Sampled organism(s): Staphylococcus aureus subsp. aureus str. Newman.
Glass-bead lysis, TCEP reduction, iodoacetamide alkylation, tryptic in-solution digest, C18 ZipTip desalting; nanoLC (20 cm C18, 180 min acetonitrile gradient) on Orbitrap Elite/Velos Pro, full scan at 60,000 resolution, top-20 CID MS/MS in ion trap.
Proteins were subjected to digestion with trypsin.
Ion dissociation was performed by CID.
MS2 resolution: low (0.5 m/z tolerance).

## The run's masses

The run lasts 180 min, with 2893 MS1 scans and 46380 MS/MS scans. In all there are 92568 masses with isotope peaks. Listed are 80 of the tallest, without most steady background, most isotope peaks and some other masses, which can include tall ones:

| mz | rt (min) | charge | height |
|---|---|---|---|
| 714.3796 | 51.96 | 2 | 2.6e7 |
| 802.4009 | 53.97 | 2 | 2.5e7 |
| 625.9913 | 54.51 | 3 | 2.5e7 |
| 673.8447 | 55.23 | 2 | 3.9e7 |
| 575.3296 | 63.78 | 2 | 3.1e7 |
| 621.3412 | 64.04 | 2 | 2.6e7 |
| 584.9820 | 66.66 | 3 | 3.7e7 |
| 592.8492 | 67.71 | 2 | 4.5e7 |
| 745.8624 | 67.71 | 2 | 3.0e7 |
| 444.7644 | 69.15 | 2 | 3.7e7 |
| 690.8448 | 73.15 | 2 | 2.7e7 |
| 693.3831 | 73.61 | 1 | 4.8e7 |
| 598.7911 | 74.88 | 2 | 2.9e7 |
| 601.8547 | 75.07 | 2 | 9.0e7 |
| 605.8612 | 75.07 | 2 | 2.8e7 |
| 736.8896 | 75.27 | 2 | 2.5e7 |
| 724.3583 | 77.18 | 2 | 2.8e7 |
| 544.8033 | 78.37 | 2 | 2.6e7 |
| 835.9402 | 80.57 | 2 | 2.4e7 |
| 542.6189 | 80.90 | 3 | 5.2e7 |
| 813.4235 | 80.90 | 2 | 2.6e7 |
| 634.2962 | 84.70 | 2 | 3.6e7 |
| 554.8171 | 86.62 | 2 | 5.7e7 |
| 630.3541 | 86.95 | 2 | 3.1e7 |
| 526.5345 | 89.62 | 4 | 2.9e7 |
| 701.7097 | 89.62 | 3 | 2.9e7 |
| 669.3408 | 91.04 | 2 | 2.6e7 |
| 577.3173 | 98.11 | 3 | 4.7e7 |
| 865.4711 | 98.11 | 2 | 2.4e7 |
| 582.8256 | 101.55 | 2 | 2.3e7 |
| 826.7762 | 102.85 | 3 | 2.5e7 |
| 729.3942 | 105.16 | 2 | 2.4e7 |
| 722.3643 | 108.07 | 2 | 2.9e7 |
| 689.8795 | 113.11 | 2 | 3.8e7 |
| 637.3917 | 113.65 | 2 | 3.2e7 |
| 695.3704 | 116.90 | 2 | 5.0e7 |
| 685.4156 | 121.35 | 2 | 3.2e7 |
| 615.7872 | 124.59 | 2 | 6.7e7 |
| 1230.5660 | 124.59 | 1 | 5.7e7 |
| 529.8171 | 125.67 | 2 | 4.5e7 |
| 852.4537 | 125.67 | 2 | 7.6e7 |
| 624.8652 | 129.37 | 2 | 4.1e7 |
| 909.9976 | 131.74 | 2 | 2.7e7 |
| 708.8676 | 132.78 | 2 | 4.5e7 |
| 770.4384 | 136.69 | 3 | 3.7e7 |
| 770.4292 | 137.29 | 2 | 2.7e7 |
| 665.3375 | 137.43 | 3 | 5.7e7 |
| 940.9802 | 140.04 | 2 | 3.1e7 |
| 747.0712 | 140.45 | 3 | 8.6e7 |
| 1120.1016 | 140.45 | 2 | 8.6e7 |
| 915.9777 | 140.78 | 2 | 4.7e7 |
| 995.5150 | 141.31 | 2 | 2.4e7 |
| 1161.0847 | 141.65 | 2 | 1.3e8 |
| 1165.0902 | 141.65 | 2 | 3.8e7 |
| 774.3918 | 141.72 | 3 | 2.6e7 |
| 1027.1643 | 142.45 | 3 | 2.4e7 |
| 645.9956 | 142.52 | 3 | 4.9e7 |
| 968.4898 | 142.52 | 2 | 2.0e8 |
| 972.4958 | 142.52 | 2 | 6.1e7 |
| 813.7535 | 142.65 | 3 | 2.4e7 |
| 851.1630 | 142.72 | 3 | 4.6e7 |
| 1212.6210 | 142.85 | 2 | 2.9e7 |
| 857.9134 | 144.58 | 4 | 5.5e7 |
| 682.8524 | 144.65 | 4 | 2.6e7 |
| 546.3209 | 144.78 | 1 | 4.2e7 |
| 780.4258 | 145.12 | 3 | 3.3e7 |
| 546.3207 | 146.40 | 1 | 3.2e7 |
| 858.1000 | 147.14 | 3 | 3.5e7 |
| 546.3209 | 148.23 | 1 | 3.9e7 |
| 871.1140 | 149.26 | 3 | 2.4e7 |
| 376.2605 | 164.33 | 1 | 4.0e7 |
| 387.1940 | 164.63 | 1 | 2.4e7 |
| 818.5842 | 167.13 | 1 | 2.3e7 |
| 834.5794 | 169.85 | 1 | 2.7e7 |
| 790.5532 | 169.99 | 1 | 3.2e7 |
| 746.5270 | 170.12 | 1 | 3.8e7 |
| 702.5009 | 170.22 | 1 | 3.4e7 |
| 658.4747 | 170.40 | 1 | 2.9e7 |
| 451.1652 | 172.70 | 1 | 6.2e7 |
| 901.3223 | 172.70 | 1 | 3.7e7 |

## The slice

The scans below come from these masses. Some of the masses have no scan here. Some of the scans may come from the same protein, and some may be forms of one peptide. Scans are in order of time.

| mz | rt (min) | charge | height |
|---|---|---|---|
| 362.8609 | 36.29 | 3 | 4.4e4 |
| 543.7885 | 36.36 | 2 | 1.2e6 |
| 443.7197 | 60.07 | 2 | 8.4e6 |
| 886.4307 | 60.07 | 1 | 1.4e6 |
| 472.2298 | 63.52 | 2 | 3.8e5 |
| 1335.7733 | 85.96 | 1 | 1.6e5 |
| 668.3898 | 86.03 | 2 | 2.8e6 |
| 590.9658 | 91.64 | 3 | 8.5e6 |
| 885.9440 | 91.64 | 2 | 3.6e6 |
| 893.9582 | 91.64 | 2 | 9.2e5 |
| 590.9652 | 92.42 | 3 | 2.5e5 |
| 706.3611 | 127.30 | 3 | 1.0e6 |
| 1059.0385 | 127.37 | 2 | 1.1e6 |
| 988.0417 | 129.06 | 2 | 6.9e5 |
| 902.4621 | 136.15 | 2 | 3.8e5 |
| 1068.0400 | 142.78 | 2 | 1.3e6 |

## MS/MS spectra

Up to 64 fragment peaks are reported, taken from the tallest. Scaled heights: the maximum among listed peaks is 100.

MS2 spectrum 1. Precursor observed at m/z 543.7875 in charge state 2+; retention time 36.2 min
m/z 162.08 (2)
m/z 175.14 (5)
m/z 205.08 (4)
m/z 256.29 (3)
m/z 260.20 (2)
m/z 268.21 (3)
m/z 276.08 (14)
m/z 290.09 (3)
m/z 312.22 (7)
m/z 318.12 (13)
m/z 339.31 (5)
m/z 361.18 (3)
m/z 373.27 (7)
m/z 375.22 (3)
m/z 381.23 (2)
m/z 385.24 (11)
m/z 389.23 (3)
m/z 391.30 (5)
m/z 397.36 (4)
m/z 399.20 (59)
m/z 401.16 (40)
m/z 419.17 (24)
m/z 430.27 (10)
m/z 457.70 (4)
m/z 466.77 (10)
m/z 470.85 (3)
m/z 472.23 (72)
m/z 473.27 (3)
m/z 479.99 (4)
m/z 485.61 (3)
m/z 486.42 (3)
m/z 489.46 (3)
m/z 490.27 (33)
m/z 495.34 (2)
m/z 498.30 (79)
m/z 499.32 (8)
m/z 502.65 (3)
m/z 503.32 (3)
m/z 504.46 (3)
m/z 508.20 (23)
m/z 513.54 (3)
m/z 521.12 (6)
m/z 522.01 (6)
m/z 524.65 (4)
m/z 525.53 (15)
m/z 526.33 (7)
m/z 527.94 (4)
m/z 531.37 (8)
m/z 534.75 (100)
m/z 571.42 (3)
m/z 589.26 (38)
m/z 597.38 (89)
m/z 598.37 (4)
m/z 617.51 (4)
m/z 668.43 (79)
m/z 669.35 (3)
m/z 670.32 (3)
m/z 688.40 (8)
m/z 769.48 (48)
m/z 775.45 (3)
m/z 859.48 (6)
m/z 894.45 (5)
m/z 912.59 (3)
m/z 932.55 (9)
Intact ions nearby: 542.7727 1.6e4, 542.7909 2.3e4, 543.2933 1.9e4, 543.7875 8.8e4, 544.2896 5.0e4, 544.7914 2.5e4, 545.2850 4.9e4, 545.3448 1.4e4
Labelled peaks: 175.14 = y1; 312.22 = y2; 399.20 = y3; 498.30 = y4; 597.38 = y5; 668.43 = y6; 769.48 = y7; 385.24 = y7^2; 932.55 = y8; 466.77 = y8^2; 495.34 = y9^2; 318.12 = b3; 419.17 = b4; 490.27 = b5; 589.26 = b6; 688.40 = b7; 775.45 = b8; 912.59 = b9; 381.23 = y3-H2O; 401.16 = b4-H2O; 472.23 = b5-H2O; 894.45 = b9-H2O; 391.30 = a4; 534.75 = parent-H2O^2; 473.27 = b5-H2O 13C; 499.32 = y4 13C; 598.37 = y5 13C; 669.35 = y6 13C
Best candidate: [Delta:H(2)C(2)]-AGYTAVVSHR, 0.90

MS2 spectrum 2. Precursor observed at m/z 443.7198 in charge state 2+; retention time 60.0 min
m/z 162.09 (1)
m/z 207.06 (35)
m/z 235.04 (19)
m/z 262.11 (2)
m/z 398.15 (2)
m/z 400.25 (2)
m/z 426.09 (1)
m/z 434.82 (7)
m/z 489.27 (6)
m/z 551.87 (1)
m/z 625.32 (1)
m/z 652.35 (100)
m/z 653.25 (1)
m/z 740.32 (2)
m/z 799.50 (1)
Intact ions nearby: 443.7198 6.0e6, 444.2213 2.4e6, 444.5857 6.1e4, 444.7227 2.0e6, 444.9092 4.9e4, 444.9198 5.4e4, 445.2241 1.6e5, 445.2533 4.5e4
Labelled peaks: 262.11 = y2; 489.27 = y4; 652.35 = y5; 400.25 = y6^2; 235.04 = b2; 398.15 = b3; 625.32 = b5; 740.32 = b6; 207.06 = a2; 434.82 = parent-H2O^2; 653.25 = y5 13C
Best candidate: SFYNLDK, 0.99

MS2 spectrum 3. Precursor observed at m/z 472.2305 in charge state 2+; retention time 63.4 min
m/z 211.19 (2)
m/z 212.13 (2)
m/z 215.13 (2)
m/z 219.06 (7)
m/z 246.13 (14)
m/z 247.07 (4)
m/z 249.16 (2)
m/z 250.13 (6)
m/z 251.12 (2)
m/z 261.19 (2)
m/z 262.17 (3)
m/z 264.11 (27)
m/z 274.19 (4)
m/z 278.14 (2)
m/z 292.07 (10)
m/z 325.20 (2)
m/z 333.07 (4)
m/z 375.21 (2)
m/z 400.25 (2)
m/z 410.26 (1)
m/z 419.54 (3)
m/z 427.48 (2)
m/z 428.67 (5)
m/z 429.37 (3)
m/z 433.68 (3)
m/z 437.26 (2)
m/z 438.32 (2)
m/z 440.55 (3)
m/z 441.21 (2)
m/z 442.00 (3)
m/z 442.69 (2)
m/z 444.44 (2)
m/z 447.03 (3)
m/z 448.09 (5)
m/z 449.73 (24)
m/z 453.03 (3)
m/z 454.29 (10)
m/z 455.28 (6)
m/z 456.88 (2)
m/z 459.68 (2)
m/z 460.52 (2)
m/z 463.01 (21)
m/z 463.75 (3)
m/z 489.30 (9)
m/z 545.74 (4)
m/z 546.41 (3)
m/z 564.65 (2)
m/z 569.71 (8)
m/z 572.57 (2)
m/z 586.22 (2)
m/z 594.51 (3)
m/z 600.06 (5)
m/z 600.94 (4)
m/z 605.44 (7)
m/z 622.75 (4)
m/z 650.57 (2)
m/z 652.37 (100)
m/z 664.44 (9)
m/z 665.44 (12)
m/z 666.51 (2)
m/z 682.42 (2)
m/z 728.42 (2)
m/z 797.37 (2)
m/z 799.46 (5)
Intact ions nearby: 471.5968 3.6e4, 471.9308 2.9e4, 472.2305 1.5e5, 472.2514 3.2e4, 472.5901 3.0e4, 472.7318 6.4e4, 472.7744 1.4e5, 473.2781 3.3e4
Compared with scan 2, this peptide measures about 57.02 Da heavier. Shared peaks include that scan's y2, y4, y5 and y6^2. Shifted by that mass: that scan's b2 to 292.07, b3 to 455.28, b6 to 797.37.
Labelled peaks: 262.17 = y2; 375.21 = y3; 489.30 = y4; 652.37 = y5; 799.46 = y6; 400.25 = y6^2; 292.07 = b2; 455.28 = b3; 797.37 = b6; 274.19 = b2-H2O; 664.44 = b5-H2O; 665.44 = b5-NH3; 264.11 = a2; 666.51 = b5-NH3 13C
Best candidate: [Carbamidomethyl]-SFYNLDK, 0.85

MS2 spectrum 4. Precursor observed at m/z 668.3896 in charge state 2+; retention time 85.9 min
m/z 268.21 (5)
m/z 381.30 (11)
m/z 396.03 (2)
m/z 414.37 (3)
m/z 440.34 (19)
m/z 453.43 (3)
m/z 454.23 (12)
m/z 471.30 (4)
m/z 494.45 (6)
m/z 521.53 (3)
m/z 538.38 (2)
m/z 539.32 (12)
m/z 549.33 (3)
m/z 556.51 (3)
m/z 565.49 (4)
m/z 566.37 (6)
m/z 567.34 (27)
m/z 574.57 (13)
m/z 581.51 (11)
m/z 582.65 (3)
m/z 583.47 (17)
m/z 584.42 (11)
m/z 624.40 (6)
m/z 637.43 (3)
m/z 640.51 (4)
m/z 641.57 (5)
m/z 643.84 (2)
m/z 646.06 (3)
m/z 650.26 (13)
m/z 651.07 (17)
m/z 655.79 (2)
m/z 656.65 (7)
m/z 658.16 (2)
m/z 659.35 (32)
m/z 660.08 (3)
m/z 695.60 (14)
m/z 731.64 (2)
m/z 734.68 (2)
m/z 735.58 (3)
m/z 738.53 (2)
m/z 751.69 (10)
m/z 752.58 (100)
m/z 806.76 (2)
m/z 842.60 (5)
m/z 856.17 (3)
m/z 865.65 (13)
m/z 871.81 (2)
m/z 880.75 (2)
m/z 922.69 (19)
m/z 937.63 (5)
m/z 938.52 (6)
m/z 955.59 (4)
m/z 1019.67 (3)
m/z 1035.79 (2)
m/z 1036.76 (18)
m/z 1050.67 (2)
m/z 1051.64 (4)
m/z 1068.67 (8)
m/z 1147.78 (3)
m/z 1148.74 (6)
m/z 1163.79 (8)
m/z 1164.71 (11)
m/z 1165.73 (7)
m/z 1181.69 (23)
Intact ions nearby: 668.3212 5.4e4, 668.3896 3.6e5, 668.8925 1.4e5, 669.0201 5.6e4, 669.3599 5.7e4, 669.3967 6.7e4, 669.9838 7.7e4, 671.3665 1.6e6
Labelled peaks: 268.21 = y2; 381.30 = y3; 494.45 = y4; 581.51 = y5; 695.60 = y6; 752.58 = y7; 865.65 = y8; 922.69 = y9; 1036.76 = y10; 583.47 = y11^2; 414.37 = b4; 471.30 = b5; 584.42 = b6; 641.57 = b7; 842.60 = b9; 955.59 = b10; 1068.67 = b11; 1181.69 = b12; 735.58 = y7-NH3; 1019.67 = y10-NH3; 1147.78 = y11-H2O; 1148.74 = y11-NH3; 574.57 = y11-H2O^2; 454.23 = b5-NH3; 566.37 = b6-H2O; 567.34 = b6-NH3; 624.40 = b7-NH3; 738.53 = b8-NH3; 937.63 = b10-H2O; 938.52 = b10-NH3; 1050.67 = b11-H2O; 1051.64 = b11-NH3; 1163.79 = b12-H2O; 1164.71 = b12-NH3; 659.35 = parent-H2O^2; 582.65 = y5 13C
Best candidate: GIENGIGNSILIK[Label:13C(6)15N(2)], 0.99

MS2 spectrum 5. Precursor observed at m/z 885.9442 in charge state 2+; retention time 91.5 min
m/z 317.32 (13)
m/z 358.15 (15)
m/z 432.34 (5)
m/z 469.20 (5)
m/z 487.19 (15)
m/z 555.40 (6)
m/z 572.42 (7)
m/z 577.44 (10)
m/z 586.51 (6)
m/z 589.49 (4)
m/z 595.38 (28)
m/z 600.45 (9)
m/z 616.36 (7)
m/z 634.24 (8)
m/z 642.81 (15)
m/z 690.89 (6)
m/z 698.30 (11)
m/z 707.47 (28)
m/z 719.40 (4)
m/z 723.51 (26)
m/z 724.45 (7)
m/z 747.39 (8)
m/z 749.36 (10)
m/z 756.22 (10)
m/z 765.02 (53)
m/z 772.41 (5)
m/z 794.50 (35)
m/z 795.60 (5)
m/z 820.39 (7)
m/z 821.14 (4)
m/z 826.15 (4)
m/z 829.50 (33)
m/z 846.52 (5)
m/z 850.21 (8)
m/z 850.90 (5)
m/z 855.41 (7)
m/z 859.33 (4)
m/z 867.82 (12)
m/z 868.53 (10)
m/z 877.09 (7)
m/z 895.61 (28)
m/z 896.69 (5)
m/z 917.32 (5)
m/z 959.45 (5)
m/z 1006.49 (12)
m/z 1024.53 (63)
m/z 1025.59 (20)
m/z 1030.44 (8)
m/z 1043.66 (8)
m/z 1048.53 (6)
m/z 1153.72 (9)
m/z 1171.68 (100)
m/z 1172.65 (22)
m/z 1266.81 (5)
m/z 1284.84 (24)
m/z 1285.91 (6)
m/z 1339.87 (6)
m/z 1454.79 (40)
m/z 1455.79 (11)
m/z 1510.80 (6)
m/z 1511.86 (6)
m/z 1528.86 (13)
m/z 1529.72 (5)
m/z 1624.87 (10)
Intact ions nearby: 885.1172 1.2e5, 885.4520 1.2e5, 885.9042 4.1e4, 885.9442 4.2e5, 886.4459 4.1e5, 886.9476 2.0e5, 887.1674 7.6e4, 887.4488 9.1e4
Labelled peaks: 317.32 = y3; 432.34 = y4; 595.38 = y5; 723.51 = y6; 794.50 = y7; 895.61 = y8; 1024.53 = y9; 1171.68 = y10; 586.51 = y10^2; 1284.84 = y11; 642.81 = y11^2; 707.47 = y12^2; 1528.86 = y13; 765.02 = y13^2; 829.50 = y14^2; 358.15 = b3; 487.19 = b4; 600.45 = b5; 747.39 = b6; 1048.53 = b9; 1339.87 = b11; 1454.79 = b12; 1624.87 = b14; 1153.72 = y10-H2O; 1266.81 = y11-H2O; 1510.80 = y13-H2O; 469.20 = b4-H2O; 959.45 = b8-H2O; 1030.44 = b9-H2O; 572.42 = a5; 719.40 = a6; 577.44 = y5-H2O or y10-H2O^2; 877.09 = parent-H2O^2; 724.45 = y6 13C; 795.60 = y7 13C; 896.69 = y8 13C; 1025.59 = y9 13C; 1172.65 = y10 13C; 1285.91 = y11 13C; 1455.79 = b12 13C; 1529.72 = y13 13C
Best candidate: IEDELFETAKYDGIK, 0.99

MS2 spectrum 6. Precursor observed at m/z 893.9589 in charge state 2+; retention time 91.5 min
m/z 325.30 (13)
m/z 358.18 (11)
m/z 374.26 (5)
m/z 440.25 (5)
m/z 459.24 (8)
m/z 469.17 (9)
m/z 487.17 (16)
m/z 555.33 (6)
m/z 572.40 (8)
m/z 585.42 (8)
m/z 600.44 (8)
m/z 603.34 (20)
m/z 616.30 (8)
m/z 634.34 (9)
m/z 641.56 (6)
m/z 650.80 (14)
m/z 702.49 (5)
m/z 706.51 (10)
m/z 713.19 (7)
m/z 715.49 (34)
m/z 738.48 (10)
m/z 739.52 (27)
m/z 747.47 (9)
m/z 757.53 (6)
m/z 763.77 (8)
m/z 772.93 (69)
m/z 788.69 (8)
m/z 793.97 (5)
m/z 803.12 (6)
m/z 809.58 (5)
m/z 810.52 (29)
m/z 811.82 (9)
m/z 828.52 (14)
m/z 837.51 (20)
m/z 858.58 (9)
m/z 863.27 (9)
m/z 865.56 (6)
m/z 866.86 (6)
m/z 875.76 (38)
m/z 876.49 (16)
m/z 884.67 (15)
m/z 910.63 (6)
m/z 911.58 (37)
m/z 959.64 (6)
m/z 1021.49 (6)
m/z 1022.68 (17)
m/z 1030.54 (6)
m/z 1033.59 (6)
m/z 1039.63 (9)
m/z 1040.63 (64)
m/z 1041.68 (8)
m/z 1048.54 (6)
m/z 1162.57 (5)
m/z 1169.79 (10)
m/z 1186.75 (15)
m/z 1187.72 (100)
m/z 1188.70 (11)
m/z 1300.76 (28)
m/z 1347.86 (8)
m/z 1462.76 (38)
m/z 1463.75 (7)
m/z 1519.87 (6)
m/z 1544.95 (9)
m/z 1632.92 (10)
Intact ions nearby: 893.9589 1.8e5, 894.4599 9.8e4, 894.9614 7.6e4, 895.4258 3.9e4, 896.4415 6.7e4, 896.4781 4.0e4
Against scan 5, the neutral mass is about 16.03 Da heavier. Recurring here: scan 5's b3, b4, b5, b6 and b9. Moved by the same mass: that scan's y6 to 739.52, y7 to 810.52, y8 to 911.58, y9 to 1040.63, y10 to 1187.72.
Labelled peaks: 325.30 = y3; 440.25 = y4; 603.34 = y5; 739.52 = y6; 810.52 = y7; 911.58 = y8; 1040.63 = y9; 1187.72 = y10; 1300.76 = y11; 650.80 = y11^2; 715.49 = y12^2; 1544.95 = y13; 772.93 = y13^2; 837.51 = y14^2; 358.18 = b3; 487.17 = b4; 600.44 = b5; 747.47 = b6; 876.49 = b7; 1048.54 = b9; 1347.86 = b11; 1462.76 = b12; 1519.87 = b13; 1632.92 = b14; 1022.68 = y9-H2O; 706.51 = y12-H2O^2; 828.52 = y14-H2O^2; 469.17 = b4-H2O; 959.64 = b8-H2O; 1030.54 = b9-H2O; 459.24 = a4; 572.40 = a5; 1041.68 = y9 13C; 1188.70 = y10 13C; 1463.75 = b12 13C
Best candidate: IEDELFETAK[Label:13C(6)15N(2)]YDGIK[Label:13C(6)15N(2)], 0.99

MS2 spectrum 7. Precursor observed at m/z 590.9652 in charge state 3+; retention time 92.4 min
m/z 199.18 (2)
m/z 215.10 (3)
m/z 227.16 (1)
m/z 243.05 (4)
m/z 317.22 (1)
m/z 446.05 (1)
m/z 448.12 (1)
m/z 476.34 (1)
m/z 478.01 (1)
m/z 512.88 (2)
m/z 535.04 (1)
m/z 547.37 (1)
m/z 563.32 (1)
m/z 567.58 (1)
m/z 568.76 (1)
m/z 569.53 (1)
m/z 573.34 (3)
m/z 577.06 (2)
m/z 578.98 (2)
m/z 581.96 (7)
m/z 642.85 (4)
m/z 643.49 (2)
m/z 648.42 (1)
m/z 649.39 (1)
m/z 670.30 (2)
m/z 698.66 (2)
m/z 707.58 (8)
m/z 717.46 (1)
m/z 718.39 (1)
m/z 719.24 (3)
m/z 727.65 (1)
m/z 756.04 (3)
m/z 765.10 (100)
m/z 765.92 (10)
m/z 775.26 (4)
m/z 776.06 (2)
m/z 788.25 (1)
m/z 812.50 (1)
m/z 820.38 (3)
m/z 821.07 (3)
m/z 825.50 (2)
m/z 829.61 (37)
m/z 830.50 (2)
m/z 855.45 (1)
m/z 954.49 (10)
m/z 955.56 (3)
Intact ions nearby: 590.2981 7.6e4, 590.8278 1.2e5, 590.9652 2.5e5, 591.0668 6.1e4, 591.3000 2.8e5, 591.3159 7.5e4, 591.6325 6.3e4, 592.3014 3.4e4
Same neutral mass as scan 5, at another charge. The peaks in common include that scan's y11^2, y12^2, y13^2 and y14^2.
Labelled peaks: 642.85 = y11^2; 707.58 = y12^2; 765.10 = y13^2; 829.61 = y14^2; 243.05 = b2; 670.30 = b11^2; 820.38 = y14-H2O^2; 215.10 = a2
Best candidate: IEDELFETAKYDGIK, 0.90; IEDELYETAKFDGIK, 0.10

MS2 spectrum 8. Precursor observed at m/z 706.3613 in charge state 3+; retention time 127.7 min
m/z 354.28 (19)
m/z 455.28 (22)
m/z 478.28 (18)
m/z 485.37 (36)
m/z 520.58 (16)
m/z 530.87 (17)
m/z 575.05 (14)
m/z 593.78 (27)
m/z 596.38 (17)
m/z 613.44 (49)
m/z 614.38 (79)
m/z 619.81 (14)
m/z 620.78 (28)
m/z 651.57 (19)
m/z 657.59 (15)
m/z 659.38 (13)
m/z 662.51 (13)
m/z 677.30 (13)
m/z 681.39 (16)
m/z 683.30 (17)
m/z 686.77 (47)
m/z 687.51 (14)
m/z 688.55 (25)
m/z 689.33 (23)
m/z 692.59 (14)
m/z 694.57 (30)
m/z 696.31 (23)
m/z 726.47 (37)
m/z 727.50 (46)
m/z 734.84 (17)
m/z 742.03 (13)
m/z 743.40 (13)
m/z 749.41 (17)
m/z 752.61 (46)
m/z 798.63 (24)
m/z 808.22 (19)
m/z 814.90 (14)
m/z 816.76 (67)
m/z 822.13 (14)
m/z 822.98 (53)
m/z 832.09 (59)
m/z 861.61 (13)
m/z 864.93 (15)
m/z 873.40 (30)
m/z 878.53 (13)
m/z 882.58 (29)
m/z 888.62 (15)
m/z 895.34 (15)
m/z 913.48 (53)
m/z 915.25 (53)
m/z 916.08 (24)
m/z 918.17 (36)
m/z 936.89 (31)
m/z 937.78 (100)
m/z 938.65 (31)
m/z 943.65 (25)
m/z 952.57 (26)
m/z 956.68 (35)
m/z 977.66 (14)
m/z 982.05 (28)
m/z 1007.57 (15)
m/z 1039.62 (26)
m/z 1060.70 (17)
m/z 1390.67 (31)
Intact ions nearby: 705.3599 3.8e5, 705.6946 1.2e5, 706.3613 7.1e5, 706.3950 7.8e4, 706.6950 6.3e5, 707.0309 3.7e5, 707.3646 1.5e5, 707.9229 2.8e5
Labelled peaks: 354.28 = y3; 485.37 = y4; 614.38 = y5; 727.50 = y6; 798.63 = y7; 913.48 = y8; 1060.70 = y9; 530.87 = y9^2; 832.09 = y15^2; 888.62 = y16^2; 952.57 = y17^2; 455.28 = b4; 613.44 = b6; 726.47 = b7; 956.68 = b9; 1390.67 = b13; 752.61 = b14^2; 816.76 = b15^2; 882.58 = b16^2; 918.17 = b17^2; 982.05 = b18^2; 943.65 = y17-H2O^2; 1039.62 = b10-H2O; 520.58 = b10-H2O^2; 651.57 = b12-H2O^2; 808.22 = b15-H2O^2; 873.40 = b16-H2O^2; 596.38 = y5-H2O or b6-NH3; 696.31 = y12^2 or b13^2
Best candidate: VNQIGTLTETFDAIEMAQK[Label:13C(6)15N(2)], 0.99

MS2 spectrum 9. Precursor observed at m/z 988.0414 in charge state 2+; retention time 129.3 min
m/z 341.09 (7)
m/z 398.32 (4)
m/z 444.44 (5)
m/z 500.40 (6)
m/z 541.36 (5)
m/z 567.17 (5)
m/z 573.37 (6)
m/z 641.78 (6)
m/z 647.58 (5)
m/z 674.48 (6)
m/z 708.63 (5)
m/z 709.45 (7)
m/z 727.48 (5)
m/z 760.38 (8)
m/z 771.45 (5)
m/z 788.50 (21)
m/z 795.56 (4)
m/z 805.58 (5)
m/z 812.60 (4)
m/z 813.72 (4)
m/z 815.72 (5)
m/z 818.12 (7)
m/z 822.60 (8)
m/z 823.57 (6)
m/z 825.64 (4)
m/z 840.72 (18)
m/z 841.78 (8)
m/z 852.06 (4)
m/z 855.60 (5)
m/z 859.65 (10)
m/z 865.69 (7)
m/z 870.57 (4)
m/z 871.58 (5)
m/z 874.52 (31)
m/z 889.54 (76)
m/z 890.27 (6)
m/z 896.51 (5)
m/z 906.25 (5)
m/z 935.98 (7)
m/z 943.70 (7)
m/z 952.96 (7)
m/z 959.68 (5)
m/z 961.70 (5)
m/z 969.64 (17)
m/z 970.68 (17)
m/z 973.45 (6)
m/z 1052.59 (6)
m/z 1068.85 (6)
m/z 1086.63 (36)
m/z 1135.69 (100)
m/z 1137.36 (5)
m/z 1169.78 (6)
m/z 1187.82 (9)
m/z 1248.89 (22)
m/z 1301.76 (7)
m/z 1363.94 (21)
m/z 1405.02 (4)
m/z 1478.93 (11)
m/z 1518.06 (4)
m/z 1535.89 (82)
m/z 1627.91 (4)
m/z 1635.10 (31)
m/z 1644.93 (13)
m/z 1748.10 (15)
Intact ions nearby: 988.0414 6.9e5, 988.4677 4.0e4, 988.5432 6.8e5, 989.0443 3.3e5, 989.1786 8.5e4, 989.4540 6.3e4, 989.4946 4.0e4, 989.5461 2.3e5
Labelled peaks: 444.44 = y4; 573.37 = y5; 674.48 = y6; 788.50 = y7; 889.54 = y8; 1135.69 = y10; 1248.89 = y11; 1363.94 = y12; 1478.93 = y13; 1535.89 = y14; 1635.10 = y15; 818.12 = y15^2; 1748.10 = y16; 874.52 = y16^2; 727.48 = b7; 840.72 = b8; 1086.63 = b10; 1187.82 = b11; 1301.76 = b12; 1644.93 = b15; 771.45 = y7-NH3; 871.58 = y8-H2O; 709.45 = b7-H2O; 822.60 = b8-H2O; 969.64 = b9-H2O; 1068.85 = b10-H2O; 1169.78 = b11-H2O; 1627.91 = b15-NH3; 812.60 = a8; 959.68 = a9; 970.68 = b9-NH3 or y9-H2O; 841.78 = b8 13C
Best candidate: VQLVGDDLFVTNTEILAK, 0.99

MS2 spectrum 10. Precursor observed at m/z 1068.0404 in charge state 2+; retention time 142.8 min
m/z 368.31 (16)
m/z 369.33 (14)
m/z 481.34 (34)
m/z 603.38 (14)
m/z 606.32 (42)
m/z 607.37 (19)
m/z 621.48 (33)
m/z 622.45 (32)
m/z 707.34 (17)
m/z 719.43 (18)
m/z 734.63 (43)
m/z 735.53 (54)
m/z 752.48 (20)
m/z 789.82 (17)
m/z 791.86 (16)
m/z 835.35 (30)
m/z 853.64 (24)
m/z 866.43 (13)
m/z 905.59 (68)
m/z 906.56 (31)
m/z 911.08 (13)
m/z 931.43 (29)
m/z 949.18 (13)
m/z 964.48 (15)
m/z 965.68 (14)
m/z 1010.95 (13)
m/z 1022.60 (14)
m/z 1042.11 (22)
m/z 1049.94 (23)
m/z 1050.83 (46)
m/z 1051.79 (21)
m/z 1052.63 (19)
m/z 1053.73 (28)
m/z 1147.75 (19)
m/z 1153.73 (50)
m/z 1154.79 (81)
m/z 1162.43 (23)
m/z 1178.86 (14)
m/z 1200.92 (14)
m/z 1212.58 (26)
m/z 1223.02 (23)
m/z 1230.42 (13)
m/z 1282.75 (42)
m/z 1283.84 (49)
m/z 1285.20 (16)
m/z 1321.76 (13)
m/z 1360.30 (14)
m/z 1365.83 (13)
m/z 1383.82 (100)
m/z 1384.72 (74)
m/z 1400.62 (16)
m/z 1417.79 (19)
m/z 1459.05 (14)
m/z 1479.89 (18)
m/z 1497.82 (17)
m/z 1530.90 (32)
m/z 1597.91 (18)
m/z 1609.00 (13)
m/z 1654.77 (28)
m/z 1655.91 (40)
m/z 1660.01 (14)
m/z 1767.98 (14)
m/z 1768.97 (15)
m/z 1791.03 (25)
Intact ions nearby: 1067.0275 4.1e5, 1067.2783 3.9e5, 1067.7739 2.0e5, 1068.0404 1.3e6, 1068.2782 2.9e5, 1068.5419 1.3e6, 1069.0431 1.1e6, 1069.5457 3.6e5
Labelled peaks: 606.32 = y5; 719.43 = y6; 905.59 = y8; 1052.63 = y9; 1153.73 = y10; 1282.75 = y11; 1383.82 = y12; 1597.91 = y14; 1767.98 = y16; 368.31 = b3; 481.34 = b4; 752.48 = b7; 853.64 = b8; 1365.83 = y12-H2O; 1479.89 = y13-NH3; 621.48 = b6-H2O; 734.63 = b7-H2O; 735.53 = b7-NH3; 607.37 = y5 13C; 906.56 = y8 13C; 1384.72 = y12 13C; 1768.97 = y16 13C
Best candidate: [Delta:H(2)C(2)]-VNQIGTLTETFDAIEMAQK, 0.70

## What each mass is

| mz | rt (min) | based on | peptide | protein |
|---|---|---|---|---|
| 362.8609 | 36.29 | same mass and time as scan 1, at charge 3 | [Delta:H(2)C(2)]-AGYTAVVSHR | eno |
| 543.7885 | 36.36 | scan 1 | [Delta:H(2)C(2)]-AGYTAVVSHR | eno |
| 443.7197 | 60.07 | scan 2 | SFYNLDK | eno |
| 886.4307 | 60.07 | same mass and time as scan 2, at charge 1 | SFYNLDK | eno |
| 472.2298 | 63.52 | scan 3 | [Carbamidomethyl]-SFYNLDK | eno |
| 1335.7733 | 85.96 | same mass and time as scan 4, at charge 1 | GIENGIGNSILIK[Label:13C(6)15N(2)] | eno |
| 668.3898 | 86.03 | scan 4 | GIENGIGNSILIK[Label:13C(6)15N(2)] | eno |
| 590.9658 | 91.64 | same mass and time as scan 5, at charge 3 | IEDELFETAKYDGIK | eno |
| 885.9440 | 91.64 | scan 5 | IEDELFETAKYDGIK | eno |
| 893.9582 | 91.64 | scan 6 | IEDELFETAK[Label:13C(6)15N(2)]YDGIK[Label:13C(6)15N(2)] | eno |
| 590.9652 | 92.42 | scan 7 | IEDELFETAKYDGIK | eno |
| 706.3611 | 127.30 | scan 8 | VNQIGTLTETFDAIEMAQK[Label:13C(6)15N(2)] | eno |
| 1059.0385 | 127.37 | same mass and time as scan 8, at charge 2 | VNQIGTLTETFDAIEMAQK[Label:13C(6)15N(2)] | eno |
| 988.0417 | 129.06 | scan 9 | VQLVGDDLFVTNTEILAK | eno |
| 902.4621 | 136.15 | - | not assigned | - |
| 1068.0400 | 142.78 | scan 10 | [Delta:H(2)C(2)]-VNQIGTLTETFDAIEMAQK (uncertain) | eno, if the peptide is right |

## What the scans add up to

- Scans 1, 2, 3, 4, 5, 6, 7, 8 and 9: 6 peptides of Enolase (eno, A6QF85). These scans cover residues 313-372 and 413-434 of its 434 residues. Scan 10 may belong here too.